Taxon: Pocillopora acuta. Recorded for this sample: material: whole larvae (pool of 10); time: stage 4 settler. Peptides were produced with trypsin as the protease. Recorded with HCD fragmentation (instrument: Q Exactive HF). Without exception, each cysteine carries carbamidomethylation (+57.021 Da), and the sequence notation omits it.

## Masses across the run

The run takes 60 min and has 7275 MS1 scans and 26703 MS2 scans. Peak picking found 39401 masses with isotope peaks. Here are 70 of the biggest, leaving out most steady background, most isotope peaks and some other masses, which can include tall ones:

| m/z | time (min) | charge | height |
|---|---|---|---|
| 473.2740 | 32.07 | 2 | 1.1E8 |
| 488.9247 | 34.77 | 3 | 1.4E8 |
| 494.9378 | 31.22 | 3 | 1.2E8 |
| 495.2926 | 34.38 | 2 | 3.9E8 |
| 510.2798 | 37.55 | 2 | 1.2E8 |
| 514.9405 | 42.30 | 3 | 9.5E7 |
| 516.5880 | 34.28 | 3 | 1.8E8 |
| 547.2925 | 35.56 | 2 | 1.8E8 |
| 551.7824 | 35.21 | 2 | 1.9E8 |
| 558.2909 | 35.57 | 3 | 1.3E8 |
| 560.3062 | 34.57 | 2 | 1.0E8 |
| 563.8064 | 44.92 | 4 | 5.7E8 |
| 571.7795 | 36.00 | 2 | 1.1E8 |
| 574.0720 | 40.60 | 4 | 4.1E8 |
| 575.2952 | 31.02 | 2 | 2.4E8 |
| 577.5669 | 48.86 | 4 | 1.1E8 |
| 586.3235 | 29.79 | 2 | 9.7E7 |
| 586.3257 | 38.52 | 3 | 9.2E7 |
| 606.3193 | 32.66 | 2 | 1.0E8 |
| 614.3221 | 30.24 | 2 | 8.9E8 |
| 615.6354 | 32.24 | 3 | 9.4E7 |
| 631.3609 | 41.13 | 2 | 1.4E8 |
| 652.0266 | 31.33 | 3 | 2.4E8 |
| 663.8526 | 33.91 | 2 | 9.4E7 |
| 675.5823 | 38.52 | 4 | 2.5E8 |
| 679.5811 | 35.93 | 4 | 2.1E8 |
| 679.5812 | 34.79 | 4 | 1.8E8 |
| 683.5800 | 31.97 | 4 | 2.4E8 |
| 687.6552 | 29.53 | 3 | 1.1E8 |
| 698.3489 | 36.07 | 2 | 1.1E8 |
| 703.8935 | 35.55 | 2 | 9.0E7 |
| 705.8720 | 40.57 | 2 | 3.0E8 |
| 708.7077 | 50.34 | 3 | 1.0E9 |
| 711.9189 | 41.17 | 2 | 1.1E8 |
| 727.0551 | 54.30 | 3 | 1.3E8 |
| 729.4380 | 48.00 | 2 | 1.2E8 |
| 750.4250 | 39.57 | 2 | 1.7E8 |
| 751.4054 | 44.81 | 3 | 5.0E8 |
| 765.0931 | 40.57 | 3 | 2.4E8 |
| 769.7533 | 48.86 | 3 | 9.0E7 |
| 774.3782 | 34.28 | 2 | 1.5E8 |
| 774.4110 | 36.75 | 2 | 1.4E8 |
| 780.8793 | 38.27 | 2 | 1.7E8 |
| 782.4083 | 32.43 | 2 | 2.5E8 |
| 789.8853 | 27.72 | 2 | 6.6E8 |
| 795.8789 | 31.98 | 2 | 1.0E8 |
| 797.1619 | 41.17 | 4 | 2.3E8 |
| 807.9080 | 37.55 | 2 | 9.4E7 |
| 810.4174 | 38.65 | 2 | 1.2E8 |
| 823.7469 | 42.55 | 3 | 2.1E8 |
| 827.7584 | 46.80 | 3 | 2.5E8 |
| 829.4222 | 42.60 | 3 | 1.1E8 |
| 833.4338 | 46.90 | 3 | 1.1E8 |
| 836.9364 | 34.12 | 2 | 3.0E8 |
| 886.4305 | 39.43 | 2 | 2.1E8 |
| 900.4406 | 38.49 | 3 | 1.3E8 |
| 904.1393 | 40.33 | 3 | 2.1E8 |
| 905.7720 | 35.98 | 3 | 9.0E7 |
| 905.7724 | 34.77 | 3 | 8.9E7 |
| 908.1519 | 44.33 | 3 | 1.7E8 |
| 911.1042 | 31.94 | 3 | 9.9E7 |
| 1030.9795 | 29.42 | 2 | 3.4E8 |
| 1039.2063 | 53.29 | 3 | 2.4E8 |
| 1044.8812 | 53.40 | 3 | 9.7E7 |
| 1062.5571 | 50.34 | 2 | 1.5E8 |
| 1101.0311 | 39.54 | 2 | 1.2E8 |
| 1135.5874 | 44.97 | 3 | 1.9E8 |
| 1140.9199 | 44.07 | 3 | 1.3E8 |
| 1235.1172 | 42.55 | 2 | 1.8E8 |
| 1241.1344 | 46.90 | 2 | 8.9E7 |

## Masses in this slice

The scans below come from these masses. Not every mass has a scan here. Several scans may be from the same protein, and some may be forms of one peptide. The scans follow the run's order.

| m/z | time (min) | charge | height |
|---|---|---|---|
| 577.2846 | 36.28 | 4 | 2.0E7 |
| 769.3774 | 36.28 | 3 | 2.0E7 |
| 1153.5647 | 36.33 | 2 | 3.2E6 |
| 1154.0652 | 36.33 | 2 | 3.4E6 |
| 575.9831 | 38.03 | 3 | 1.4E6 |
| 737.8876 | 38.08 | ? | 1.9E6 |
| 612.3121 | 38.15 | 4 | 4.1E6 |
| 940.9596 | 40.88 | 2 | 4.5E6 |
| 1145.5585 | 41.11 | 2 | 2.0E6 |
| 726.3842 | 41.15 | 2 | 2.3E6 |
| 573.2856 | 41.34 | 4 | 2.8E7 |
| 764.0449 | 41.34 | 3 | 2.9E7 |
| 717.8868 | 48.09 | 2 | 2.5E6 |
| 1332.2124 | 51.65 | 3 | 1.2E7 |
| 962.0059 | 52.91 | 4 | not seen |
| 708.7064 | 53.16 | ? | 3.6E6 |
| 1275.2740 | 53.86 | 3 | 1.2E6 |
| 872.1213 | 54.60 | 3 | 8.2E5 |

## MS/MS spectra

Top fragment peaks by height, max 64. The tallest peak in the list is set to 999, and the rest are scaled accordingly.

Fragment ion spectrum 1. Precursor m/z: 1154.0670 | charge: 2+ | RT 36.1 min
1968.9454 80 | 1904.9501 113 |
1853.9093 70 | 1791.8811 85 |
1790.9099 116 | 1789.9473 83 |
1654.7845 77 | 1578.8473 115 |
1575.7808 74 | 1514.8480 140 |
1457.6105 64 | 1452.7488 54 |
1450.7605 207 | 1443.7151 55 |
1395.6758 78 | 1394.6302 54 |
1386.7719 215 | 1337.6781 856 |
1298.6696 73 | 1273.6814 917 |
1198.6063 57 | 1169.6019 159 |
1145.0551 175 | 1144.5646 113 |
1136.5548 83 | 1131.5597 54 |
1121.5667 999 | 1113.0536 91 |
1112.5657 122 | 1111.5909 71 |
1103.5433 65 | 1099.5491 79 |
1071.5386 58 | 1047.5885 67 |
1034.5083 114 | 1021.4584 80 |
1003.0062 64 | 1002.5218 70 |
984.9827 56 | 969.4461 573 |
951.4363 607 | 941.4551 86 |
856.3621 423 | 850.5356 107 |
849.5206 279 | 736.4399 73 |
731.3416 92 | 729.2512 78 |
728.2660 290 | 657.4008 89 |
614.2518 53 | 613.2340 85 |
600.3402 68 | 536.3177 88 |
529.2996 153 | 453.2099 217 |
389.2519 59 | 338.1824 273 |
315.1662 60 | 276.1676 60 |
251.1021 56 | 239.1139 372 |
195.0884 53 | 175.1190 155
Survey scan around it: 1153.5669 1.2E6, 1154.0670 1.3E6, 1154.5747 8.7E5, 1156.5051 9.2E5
Peak assignments: y1 175.12; b2 239.11; y2 276.17; b3 338.18; y3 389.25; b4 453.21; y4 536.32; b5 613.23; b6 728.27; y6 736.44; y7 849.52; b7 856.36; a8 941.46; b8-H2O 951.44; b8 969.45; y16++ 984.98; y17++ 1034.51; y9-CH4SO 1047.59; y9 1111.59; prec-CH4SO++ 1121.57; prec-H2O++ 1144.56; prec-NH3++ 1145.06; y11-CH4SO 1273.68; y11 1337.68; y12-CH4SO 1386.77; y12 1450.76; b12 1457.61; y13 1578.85; y15 1853.91; y16-CH4SO 1904.95; y16 1968.95
Best candidate: THVDCDKLPEM(ox)DLSLFITR with an M+1 precursor
Assignment confidence: 99%
Other contenders: none
From: Peroxidase (PMEA_00003783, A0AAU9WDK4, Pocillopora meandrina)

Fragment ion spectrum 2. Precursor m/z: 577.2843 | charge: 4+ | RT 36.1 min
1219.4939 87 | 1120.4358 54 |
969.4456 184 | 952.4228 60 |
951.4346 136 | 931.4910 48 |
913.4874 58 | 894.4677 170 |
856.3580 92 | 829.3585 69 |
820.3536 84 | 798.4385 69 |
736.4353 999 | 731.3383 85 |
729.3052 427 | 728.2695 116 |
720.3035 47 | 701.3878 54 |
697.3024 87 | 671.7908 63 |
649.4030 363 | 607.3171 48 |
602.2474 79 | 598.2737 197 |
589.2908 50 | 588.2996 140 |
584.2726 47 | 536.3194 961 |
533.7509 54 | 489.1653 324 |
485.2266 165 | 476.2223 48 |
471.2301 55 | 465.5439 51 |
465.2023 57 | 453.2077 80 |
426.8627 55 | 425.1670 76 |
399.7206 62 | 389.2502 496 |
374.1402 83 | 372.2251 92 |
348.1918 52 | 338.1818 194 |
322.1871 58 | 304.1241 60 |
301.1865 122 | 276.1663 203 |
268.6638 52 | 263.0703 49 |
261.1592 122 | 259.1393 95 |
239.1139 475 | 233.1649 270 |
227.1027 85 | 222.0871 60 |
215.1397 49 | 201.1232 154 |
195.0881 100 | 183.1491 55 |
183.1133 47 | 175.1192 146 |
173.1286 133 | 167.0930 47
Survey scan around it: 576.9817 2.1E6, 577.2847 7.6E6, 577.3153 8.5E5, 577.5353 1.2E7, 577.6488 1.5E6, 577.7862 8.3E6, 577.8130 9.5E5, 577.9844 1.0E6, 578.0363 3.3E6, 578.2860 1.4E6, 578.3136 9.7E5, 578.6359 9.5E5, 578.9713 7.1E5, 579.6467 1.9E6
Peak assignments: int. LS-CO 173.13; y1 175.12; int. LS-H2O 183.11; int. LS 201.12; int. IT 215.14; int. PE 227.10; int. LF-CO 233.16; b2 239.11; y2-NH3 259.14; int. LF 261.16; int. M(ox)D 263.07; y4++ 268.66; y2 276.17; b3 338.18; int. SLF 348.19; y3-NH3 372.23; int. PEM(ox) 374.14; y3 389.25; b4 453.21; b8-H2O++ 476.22; b8++ 485.23; int. PEM(ox)D 489.17; b9++ 533.75; y4 536.32; b10++ 598.27; int. PEM(ox)DL 602.25; y5 649.40; b11++ 671.79; b12-H2O++ 720.30; b6 728.27; b12++ 729.31; y6 736.44; b14-H2O++ 820.35; b14++ 829.36; b7 856.36; b8-H2O 951.43; b8-NH3 952.42; b8 969.45
Best candidate: THVDCDKLPEM(ox)DLSLFITR
Assignment confidence: 99%
Other contenders: none
From: Peroxidase (PMEA_00003783, A0AAU9WDK4, Pocillopora meandrina)

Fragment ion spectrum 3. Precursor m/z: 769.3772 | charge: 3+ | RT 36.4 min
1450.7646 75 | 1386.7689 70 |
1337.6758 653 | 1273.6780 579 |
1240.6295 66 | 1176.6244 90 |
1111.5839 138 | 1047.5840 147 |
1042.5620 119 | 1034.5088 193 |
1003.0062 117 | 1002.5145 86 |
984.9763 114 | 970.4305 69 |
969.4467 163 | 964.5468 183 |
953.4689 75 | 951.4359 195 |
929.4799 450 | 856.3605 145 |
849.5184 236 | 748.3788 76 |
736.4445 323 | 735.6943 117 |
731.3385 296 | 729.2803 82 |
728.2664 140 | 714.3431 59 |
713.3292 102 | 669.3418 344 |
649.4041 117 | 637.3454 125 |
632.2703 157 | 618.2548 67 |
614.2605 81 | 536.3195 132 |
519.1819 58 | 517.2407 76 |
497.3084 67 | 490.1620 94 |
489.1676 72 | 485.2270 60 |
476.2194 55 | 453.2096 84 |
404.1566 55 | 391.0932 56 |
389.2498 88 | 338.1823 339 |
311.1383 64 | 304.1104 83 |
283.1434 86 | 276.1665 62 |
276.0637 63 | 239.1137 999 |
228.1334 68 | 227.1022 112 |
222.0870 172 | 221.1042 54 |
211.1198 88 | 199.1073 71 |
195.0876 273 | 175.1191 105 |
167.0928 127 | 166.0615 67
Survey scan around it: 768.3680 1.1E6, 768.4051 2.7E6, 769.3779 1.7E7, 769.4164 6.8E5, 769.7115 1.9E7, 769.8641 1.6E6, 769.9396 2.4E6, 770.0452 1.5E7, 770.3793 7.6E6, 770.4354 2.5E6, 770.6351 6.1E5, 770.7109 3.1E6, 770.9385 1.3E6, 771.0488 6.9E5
The same neutral mass as scan 2, at another charge and at about the same time. The peaks in common include that scan's b7, b8, b8++, y1, y2, y3, y4 and y5.
Peak assignments: y1 175.12; int. PE-CO 199.11; a2 211.12; b2-H2O 221.10; int. PE 227.10; b2 239.11; int. DC 276.06; y2 276.17; b3 338.18; y3 389.25; int. DCD 391.09; b4 453.21; b8-H2O++ 476.22; b8++ 485.23; int. PEM(ox)D 489.17; int. VDCD 490.16; int. CDKL 517.24; y4 536.32; y11-CH4SO++ 637.35; y5 649.40; y11++ 669.34; b6 728.27; y18+++ 735.69; y7 849.52; b7 856.36; b8-H2O 951.44; y8 964.55; b8 969.45; y16++ 984.98; y17-CH4SO++ 1002.51; y17++ 1034.51; y9-CH4SO 1047.58; y9 1111.58; y10-CH4SO 1176.62; y10 1240.63; y11-CH4SO 1273.68; y11 1337.68; y12-CH4SO 1386.77; y12 1450.76
Best candidate: THVDCDKLPEM(ox)DLSLFITR
Assignment confidence: 99%
Other contenders: none
From: Peroxidase (PMEA_00003783, A0AAU9WDK4, Pocillopora meandrina)

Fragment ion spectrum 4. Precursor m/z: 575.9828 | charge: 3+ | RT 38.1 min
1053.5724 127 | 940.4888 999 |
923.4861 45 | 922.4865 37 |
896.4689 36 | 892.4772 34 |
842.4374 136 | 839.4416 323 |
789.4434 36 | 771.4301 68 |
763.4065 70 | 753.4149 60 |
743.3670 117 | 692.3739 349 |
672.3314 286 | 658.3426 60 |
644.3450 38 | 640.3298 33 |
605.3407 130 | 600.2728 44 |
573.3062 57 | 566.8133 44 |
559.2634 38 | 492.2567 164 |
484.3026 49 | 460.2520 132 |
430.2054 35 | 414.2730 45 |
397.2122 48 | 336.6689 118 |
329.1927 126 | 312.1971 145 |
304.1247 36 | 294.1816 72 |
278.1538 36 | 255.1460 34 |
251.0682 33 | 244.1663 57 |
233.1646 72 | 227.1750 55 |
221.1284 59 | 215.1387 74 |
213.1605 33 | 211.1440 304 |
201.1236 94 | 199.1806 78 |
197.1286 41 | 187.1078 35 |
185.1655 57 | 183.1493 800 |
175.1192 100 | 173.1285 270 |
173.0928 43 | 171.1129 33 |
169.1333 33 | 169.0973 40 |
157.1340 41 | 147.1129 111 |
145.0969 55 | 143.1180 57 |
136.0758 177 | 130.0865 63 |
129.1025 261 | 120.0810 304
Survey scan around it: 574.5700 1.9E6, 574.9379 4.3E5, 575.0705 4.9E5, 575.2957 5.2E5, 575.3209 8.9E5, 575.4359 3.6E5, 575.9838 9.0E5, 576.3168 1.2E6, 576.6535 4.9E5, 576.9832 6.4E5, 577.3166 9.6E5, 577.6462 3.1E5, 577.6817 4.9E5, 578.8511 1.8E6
Peak assignments: a2 145.10; b2 173.09; y1 175.12; y2-NH3 255.15; y6++ 336.67; y4 460.25; b7-H2O 640.33; b7 658.34; y6 672.33; y7 743.37; b8-H2O 753.41; b8 771.43; y8 842.44
Best candidate: TASELGVLIVAPDTSPR
Assignment confidence: 99%
Other contenders: none
From: S-formylglutathione hydrolase (pdam_00006312, A0A3M6UT97, Pocillopora damicornis)

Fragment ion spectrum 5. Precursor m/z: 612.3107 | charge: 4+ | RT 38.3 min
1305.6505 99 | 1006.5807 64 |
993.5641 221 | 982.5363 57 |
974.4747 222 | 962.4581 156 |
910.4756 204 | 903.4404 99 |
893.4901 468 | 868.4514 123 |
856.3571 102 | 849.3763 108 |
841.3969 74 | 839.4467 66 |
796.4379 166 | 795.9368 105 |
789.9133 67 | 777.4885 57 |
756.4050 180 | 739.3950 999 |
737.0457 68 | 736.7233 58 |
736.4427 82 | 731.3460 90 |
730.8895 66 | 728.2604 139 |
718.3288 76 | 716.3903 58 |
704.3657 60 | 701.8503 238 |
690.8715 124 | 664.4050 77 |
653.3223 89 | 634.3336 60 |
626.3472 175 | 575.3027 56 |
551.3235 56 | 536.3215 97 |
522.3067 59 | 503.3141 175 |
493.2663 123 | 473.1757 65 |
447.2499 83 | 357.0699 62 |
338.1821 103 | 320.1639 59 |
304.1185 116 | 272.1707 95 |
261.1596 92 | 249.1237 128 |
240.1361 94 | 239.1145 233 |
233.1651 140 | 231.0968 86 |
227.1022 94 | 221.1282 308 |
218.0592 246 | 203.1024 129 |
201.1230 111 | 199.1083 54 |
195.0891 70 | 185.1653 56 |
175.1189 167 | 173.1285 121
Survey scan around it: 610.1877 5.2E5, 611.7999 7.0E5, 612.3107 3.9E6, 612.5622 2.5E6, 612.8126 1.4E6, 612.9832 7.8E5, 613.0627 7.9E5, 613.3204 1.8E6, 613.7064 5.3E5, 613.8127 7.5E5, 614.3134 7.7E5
Compared with scan 3, this peptide measures about 140.10 Da heavier. Shared peaks include scan 3's b2, b3, b6, b7 and y1. Shifted by that mass, divided by the ion's charge: scan 3's y11++ to 739.40 (y12++ here).
Peak assignments: y1 175.12; b2 239.11; b3 338.18; y12+++ 493.27; y8++ 503.31; y10++ 626.35; y11++ 690.87; b6 728.26; y12++ 739.40; y13++ 795.94; y13++ isotope 796.44; b7 856.36
Best candidate: THVDCDKLPEMDLSLFITRR
Assignment confidence: 90%
Other contenders: none
From: Peroxidase (PMEA_00003783, A0AAU9WDK4, Pocillopora meandrina)
Further peaks fit a co-eluting peptide: TFAM(ox)SFFTVR (2+, m/z 611.80): b2 249.12; y4 522.31; y6 756.41; y7 903.44; y8 974.47

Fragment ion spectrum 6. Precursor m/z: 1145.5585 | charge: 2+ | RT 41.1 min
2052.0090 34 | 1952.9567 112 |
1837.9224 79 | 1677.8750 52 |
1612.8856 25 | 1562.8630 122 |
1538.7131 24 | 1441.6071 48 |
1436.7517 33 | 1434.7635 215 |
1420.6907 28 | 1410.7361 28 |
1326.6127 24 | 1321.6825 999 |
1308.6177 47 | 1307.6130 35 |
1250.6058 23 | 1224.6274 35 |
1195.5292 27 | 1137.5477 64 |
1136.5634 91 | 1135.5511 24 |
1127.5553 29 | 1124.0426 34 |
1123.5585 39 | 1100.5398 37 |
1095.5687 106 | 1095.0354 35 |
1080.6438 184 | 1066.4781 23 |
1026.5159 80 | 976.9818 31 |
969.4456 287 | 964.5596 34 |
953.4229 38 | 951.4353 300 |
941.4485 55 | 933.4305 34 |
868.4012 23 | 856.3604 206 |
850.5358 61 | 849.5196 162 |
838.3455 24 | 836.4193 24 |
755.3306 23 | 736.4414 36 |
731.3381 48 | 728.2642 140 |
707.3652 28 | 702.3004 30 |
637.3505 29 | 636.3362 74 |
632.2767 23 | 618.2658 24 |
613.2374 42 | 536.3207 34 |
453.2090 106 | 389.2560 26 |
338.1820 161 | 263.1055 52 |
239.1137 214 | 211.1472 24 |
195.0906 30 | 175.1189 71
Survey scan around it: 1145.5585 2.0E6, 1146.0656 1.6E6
Against scan 2, this peptide measures about 16.01 Da lighter. Recurring here: that scan's b4, b6, b7, b8, y1, y3, y4 and y6.
Peak assignments: y1 175.12; b2 239.11; b3 338.18; y3 389.26; b4 453.21; y4 536.32; b5 613.24; b6 728.26; y6 736.44; b7-H2O 838.35; y7 849.52; b7 856.36; a8 941.45; b16++ 951.44; y8 964.56; b8 969.45; y16++ 976.98; y17++ 1026.52; b9 1066.48; y18++ 1095.04; y9 1095.57; prec-H2O++ 1136.56; b10 1195.53; y10 1224.63; y11 1321.68; y12 1434.76; b12 1441.61; y13 1562.86; y14 1677.88; y15 1837.92; y16 1952.96; y17 2052.01
Best candidate: THVDCDKLPEMDLSLFITR
Assignment confidence: 99%
Other contenders: none
From: Peroxidase (PMEA_00003783, A0AAU9WDK4, Pocillopora meandrina)

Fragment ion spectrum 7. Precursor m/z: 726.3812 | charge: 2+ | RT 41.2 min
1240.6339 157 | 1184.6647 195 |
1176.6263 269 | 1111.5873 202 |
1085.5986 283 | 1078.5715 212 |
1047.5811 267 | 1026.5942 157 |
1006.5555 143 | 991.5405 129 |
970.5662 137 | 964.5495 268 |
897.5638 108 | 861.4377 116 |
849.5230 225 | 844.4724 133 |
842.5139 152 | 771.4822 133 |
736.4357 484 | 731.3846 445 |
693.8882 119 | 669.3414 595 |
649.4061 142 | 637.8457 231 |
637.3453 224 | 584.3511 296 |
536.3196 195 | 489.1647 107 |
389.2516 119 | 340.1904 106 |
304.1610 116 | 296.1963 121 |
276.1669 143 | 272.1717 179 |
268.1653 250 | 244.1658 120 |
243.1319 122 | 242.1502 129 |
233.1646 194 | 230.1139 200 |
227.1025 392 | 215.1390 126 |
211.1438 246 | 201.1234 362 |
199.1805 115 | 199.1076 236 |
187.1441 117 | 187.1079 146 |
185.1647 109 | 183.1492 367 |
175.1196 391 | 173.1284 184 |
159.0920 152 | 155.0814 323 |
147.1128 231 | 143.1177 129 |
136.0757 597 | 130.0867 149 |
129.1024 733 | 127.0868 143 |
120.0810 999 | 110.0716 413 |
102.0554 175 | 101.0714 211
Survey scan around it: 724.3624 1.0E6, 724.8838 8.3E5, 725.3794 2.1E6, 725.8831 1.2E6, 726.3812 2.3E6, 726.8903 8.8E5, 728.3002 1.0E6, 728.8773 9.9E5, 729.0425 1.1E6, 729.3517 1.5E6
Peak assignments: imm(E) 102.06; imm(F) 120.08; y1 175.12; a2 183.15; b2 211.14; y2 276.17; b3 340.19; y3 389.25; int. PEM(ox)D 489.16; y4 536.32; y11-CH4SO++ 637.35; y11-CH4SO++ isotope 637.85; y5 649.41; y11++ 669.34; prec-CH4SO++ 693.89; y6 736.44; y7 849.52; y8 964.55; y9-CH4SO 1047.58; y9 1111.59; y10-CH4SO 1176.63; y10 1240.63
Best candidate: LPEM(ox)DLSLFITR with an M+1 precursor
Assignment confidence: 99%
Other contenders: none
From: Peroxidase (PMEA_00003783, A0AAU9WDK4, Pocillopora meandrina)

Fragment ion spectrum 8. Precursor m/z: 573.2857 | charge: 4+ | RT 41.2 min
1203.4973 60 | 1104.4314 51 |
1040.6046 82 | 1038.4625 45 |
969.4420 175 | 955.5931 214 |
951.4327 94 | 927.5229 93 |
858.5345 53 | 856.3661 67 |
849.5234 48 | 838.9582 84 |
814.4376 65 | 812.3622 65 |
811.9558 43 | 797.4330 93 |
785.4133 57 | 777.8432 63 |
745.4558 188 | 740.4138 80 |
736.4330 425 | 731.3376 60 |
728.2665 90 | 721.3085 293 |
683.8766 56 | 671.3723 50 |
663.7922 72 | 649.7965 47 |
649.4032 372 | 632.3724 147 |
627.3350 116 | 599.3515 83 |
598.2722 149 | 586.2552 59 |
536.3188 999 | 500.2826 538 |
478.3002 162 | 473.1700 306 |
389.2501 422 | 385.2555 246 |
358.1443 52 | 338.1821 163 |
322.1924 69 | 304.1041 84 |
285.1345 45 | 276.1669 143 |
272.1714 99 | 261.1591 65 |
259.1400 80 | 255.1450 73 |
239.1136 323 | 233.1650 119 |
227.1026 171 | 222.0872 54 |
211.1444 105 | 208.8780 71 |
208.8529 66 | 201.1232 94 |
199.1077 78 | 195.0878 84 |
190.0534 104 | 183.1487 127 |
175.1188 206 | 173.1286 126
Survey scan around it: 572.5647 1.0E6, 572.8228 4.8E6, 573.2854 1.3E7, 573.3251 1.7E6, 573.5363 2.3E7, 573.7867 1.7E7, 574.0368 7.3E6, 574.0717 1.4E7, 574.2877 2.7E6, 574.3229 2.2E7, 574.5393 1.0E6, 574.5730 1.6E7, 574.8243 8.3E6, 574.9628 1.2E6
Same neutral mass as scan 6, at another charge and at about the same time. Shared peaks include scan 6's b7, b8, b16++, y1, y3, y4, y6 and y7.
Peak assignments: int. LS-CO 173.13; y1 175.12; int. LP-CO 183.15; int. PE-CO 199.11; int. LS 201.12; int. LP 211.14; int. PE 227.10; int. LF-CO 233.17; b2 239.11; y2-NH3 259.14; int. LF 261.16; y2 276.17; b3 338.18; int. PEM 358.14; y3 389.25; int. PEMD 473.17; y4 536.32; int. PEMDL 586.26; b10++ 598.27; y5-NH3 632.37; y5 649.40; b11++ 663.79; b12++ 721.31; b6 728.27; y6 736.43; b13++ 777.84; b14-H2O++ 812.36; y7 849.52; b7 856.37; b16++ 951.43; b8 969.44
Best candidate: THVDCDKLPEMDLSLFITR
Assignment confidence: 99%
Other contenders: none
From: Peroxidase (PMEA_00003783, A0AAU9WDK4, Pocillopora meandrina)

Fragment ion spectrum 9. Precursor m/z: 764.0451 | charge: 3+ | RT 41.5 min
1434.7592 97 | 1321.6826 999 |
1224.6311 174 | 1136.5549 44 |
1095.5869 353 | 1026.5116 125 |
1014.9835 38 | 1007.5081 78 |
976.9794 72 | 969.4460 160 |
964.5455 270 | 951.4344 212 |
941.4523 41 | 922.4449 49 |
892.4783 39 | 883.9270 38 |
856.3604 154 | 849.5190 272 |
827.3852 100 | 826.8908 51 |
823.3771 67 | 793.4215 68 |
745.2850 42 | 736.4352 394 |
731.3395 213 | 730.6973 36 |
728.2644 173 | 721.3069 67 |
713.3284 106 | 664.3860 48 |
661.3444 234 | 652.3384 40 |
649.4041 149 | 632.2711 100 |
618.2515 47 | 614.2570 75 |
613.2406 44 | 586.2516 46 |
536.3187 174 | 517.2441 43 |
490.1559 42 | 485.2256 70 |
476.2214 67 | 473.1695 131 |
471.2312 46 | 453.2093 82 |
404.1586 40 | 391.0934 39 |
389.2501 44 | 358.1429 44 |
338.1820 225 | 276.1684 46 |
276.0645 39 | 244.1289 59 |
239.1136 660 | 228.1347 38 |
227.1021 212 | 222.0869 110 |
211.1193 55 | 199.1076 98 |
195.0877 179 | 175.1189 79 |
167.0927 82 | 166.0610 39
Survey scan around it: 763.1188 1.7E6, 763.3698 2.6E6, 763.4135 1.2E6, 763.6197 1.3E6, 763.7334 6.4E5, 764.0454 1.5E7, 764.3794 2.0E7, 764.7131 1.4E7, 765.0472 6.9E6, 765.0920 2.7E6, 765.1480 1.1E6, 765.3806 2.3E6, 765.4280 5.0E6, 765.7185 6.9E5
Same neutral mass as scan 8, in a different charge state and at about the same time. Recurring here: that scan's b16++, y1, y2, y3, y4, y5, y6 and y7.
Peak assignments: y1 175.12; int. PE-CO 199.11; a2 211.12; int. PE 227.10; b2 239.11; int. DK 244.13; int. DC 276.06; y2 276.17; b3 338.18; int. PEM 358.14; y3 389.25; int. DCD 391.09; int. CDK 404.16; b4 453.21; int. PEMD 473.17; b8-H2O++ 476.22; b8++ 485.23; int. CDKL 517.24; y4 536.32; int. PEMDL 586.25; b5 613.24; y5 649.40; y11-H2O++ 652.34; y11++ 661.34; b12++ 721.31; b6 728.26; y6 736.44; y7 849.52; b7 856.36; a8 941.45; b16++ 951.43; y8 964.55; b8 969.45; y16++ 976.98; y17++ 1026.51; y9 1095.59; y10 1224.63; y11 1321.68; y12 1434.76
Best candidate: THVDCDKLPEMDLSLFITR
Assignment confidence: 99%
Other contenders: none
From: Peroxidase (PMEA_00003783, A0AAU9WDK4, Pocillopora meandrina)

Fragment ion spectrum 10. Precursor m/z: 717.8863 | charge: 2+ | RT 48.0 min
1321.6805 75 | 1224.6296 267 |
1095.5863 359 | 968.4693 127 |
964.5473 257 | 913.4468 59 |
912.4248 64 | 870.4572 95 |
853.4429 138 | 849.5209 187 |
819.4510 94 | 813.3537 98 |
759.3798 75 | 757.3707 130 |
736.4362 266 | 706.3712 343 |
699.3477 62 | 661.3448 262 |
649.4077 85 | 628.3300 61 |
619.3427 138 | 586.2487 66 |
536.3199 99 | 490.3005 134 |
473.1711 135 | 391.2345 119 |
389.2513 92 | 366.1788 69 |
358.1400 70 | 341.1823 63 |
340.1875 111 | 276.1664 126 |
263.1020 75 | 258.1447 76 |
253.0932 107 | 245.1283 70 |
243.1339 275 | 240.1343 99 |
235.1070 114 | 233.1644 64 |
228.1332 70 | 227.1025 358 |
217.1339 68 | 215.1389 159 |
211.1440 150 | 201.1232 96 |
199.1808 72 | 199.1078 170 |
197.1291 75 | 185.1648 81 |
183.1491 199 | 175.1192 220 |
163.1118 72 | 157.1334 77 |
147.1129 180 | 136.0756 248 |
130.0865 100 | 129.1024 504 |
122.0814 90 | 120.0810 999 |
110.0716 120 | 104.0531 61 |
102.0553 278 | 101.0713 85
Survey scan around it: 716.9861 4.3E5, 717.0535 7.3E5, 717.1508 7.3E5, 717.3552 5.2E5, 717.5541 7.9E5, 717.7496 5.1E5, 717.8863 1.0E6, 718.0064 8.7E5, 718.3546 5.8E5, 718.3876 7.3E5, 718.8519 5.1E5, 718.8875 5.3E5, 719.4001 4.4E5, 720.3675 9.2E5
Against scan 6, the neutral mass is about 855.34 Da lighter. The peaks in common include that scan's y3, y4, y6, y7, y8, y9, y10 and y11. Moved by the same mass: that scan's b10 to 340.19 (b3 here), b12 to 586.25 (b5 here).
Peak assignments: imm(E) 102.06; imm(M) 104.05; imm(F) 120.08; y1 175.12; a2 183.15; int. IT-H2O 197.13; int. PE-CO 199.11; int. LS 201.12; b2 211.14; int. IT 215.14; int. PE 227.10; y2 276.17; b3 340.19; y3 389.25; int. PEMD 473.17; y4 536.32; b5 586.25; y5 649.41; y11++ 661.34; y6 736.44; y7 849.52; y8 964.55; y9 1095.59; y10 1224.63; y11 1321.68
Best candidate: LPEMDLSLFITR
Assignment confidence: 99%
Other contenders: none
From: Peroxidase (PMEA_00003783, A0AAU9WDK4, Pocillopora meandrina)

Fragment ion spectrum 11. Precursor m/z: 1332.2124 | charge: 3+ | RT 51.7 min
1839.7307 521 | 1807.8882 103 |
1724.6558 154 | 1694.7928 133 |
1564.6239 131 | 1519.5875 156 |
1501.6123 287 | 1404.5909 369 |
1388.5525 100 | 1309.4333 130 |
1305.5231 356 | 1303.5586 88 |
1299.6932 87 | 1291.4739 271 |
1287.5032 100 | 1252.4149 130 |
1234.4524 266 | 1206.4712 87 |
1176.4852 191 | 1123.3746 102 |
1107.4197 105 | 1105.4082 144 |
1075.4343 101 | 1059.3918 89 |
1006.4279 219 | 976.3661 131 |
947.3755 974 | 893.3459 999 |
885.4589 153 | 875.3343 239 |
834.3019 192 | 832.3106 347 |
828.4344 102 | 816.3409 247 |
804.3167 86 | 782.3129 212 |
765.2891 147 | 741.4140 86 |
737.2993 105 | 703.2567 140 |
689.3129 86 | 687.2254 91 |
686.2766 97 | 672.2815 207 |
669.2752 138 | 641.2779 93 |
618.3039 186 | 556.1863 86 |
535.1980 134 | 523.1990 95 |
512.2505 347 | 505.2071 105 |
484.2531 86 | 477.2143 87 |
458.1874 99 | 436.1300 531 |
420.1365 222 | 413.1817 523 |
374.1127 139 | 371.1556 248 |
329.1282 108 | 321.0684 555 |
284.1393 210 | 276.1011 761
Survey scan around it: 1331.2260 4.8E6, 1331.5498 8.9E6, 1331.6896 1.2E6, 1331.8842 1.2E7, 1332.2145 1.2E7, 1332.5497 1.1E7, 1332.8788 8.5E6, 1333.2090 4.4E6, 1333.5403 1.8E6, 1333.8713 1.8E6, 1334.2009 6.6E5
Peak assignments: no assignments
Best candidate: no confident match

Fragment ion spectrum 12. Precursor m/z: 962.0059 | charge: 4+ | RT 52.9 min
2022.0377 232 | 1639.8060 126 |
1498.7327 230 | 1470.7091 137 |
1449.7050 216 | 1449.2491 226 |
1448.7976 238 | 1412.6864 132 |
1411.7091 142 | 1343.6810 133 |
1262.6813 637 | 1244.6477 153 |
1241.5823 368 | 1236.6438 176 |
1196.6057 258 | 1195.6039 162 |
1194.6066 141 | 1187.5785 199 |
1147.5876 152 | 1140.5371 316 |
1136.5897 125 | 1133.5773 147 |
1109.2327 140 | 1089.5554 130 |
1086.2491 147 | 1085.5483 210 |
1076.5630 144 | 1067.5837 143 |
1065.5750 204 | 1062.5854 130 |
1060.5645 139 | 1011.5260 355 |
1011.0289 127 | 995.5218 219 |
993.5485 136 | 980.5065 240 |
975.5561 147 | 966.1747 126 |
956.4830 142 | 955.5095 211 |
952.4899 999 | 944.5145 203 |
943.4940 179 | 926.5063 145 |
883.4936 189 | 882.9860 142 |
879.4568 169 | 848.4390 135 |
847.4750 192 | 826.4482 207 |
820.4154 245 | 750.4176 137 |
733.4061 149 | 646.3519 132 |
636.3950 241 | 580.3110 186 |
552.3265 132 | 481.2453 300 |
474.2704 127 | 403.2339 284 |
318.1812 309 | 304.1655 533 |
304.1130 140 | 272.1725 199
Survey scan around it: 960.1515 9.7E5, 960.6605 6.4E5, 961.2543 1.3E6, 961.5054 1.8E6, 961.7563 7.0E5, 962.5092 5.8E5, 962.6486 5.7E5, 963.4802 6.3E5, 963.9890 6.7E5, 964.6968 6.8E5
Peak assignments: b3 318.18; b4 481.25; b5 580.31; y6 750.42; b15-H2O++ 826.45; y7 879.46; b9-H2O 955.51; b9-NH3 956.48; y8 980.51; y9 1140.54; y10 1241.58; y12 1411.71; y13 1498.73
Best candidate: FAVYVPPQAEKDKVPVLYWLSGLTCTEQNFITK with an M+3 precursor
Assignment confidence: 90%
Other contenders: none
From: S-formylglutathione hydrolase (pdam_00006312, A0A3M6UT97, Pocillopora damicornis)

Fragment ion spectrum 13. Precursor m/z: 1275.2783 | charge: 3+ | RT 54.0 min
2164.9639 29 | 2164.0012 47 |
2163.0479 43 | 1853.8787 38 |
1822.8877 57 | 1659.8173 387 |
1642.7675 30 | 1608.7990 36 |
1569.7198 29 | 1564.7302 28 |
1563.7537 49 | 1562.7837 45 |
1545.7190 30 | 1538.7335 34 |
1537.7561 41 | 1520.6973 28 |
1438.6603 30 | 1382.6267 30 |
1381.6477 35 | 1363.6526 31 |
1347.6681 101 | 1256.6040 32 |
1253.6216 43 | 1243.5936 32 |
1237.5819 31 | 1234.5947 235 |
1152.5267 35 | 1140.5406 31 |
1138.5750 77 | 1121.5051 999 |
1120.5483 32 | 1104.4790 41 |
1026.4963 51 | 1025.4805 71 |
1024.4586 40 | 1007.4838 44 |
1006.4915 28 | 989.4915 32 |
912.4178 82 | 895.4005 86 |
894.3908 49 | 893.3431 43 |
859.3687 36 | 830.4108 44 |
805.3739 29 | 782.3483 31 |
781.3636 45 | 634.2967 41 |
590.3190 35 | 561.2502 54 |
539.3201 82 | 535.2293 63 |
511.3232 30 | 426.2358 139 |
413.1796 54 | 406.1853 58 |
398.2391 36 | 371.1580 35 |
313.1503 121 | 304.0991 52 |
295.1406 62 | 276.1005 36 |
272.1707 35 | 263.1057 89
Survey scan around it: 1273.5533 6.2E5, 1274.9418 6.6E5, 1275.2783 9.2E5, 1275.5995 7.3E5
Peak assignments: int. PSQ-H2O 295.14; int. PSQ 313.15; y3 406.19; int. PSQL 426.24; y4 535.23; int. PSQLL 539.32; y9++ 561.25; y5 634.30; y6 781.36; y14++ 830.41; b9-H2O 894.39; y7 895.40; b9 912.42; b10-H2O 1007.48; y8 1024.46; b10 1025.48; y9-NH3 1104.48; b11-H2O 1120.55; y9 1121.51; b11 1138.58; y10 1234.59; b12 1253.62; y11 1347.67; b13-H2O 1363.65; b13 1381.65; b14 1438.66; b15-NH3 1520.70; b15 1537.76; y13-NH3 1545.72; y13 1562.78; b16 1608.80; y14-NH3 1642.77; y14 1659.82; y15 1822.89
Best candidate: GYDGPPPDILIDQGVADEFYPSQLLPENFVEACR with an M+2 precursor
Assignment confidence: 99%
Other contenders: none
From: S-formylglutathione hydrolase (pdam_00006312, A0A3M6UT97, Pocillopora damicornis)

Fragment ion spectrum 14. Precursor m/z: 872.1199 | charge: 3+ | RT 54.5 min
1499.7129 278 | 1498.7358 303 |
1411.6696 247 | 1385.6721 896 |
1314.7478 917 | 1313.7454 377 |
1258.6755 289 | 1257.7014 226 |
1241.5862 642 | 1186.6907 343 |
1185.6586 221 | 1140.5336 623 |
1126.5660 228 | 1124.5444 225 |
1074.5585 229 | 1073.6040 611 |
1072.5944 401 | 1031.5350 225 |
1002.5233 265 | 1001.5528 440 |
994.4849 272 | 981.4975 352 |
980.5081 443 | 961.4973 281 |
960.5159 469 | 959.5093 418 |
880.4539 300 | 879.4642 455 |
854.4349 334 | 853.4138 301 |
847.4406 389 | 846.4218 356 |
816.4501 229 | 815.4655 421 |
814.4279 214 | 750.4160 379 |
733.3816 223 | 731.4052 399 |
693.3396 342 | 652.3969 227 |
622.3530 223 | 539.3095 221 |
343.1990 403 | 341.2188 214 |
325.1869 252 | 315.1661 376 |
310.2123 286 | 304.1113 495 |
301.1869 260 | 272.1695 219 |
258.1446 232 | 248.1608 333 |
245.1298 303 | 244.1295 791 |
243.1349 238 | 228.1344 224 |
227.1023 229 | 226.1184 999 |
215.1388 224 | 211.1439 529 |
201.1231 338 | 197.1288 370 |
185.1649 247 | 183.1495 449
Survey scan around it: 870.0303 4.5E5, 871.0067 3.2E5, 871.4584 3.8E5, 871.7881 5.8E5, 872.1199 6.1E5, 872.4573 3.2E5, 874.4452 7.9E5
Peak assignments: b2-H2O 226.12; b2-NH3 227.10; b2 244.13; y2 248.16; int. LSG 258.14; int. PVL 310.21; b3-H2O 325.19; b3 343.20; b5 539.31; y5 622.35; b6 652.40; y6-NH3 733.38; y6 750.42; b7 815.47; y7 879.46; y8 980.51; b8 1001.55; b19++ 1126.57; y9 1140.53; y10 1241.59; b11 1258.68; y12 1411.67; y13 1498.74
Best candidate: DKVPVLYWLSGLTCTEQNFITK with an M+2 precursor
Assignment confidence: 99%
Other contenders: none
From: S-formylglutathione hydrolase (pdam_00006312, A0A3M6UT97, Pocillopora damicornis)

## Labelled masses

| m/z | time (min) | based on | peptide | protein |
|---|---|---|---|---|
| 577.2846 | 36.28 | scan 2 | THVDCDKLPEM(ox)DLSLFITR | Peroxidase (A0AAU9WDK4) |
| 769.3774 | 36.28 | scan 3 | THVDCDKLPEM(ox)DLSLFITR | Peroxidase (A0AAU9WDK4) |
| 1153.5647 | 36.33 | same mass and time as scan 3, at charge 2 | THVDCDKLPEM(ox)DLSLFITR | Peroxidase (A0AAU9WDK4) |
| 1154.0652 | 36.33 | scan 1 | THVDCDKLPEM(ox)DLSLFITR with an M+1 precursor | Peroxidase (A0AAU9WDK4) |
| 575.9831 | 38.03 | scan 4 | TASELGVLIVAPDTSPR | S-formylglutathione hydrolase (A0A3M6UT97) |
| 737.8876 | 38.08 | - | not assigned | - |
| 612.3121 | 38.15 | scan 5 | THVDCDKLPEMDLSLFITRR | Peroxidase (A0AAU9WDK4) |
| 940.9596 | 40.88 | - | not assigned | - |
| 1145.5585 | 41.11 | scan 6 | THVDCDKLPEMDLSLFITR | Peroxidase (A0AAU9WDK4) |
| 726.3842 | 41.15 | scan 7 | LPEM(ox)DLSLFITR with an M+1 precursor | Peroxidase (A0AAU9WDK4) |
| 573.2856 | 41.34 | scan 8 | THVDCDKLPEMDLSLFITR | Peroxidase (A0AAU9WDK4) |
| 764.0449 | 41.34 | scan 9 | THVDCDKLPEMDLSLFITR | Peroxidase (A0AAU9WDK4) |
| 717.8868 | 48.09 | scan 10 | LPEMDLSLFITR | Peroxidase (A0AAU9WDK4) |
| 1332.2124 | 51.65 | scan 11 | not assigned | - |
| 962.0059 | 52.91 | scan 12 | FAVYVPPQAEKDKVPVLYWLSGLTCTEQNFITK with an M+3 precursor | S-formylglutathione hydrolase (A0A3M6UT97) |
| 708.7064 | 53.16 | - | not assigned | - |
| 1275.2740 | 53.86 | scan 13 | GYDGPPPDILIDQGVADEFYPSQLLPENFVEACR with an M+2 precursor | S-formylglutathione hydrolase (A0A3M6UT97) |
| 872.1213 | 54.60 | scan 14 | DKVPVLYWLSGLTCTEQNFITK with an M+2 precursor | S-formylglutathione hydrolase (A0A3M6UT97) |

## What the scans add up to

- Scans 1, 2, 3, 5, 6, 7, 8, 9 and 10: 3 peptides of Peroxidase (PMEA_00003783, A0AAU9WDK4, Pocillopora meandrina). These scans cover residues 752-771 of its 801 residues.
- Scans 4, 12, 13 and 14: 4 peptides of S-formylglutathione hydrolase (pdam_00006312, A0A3M6UT97, Pocillopora damicornis). These scans cover residues 32-64, 70-86 and 210-243 of its 281 residues.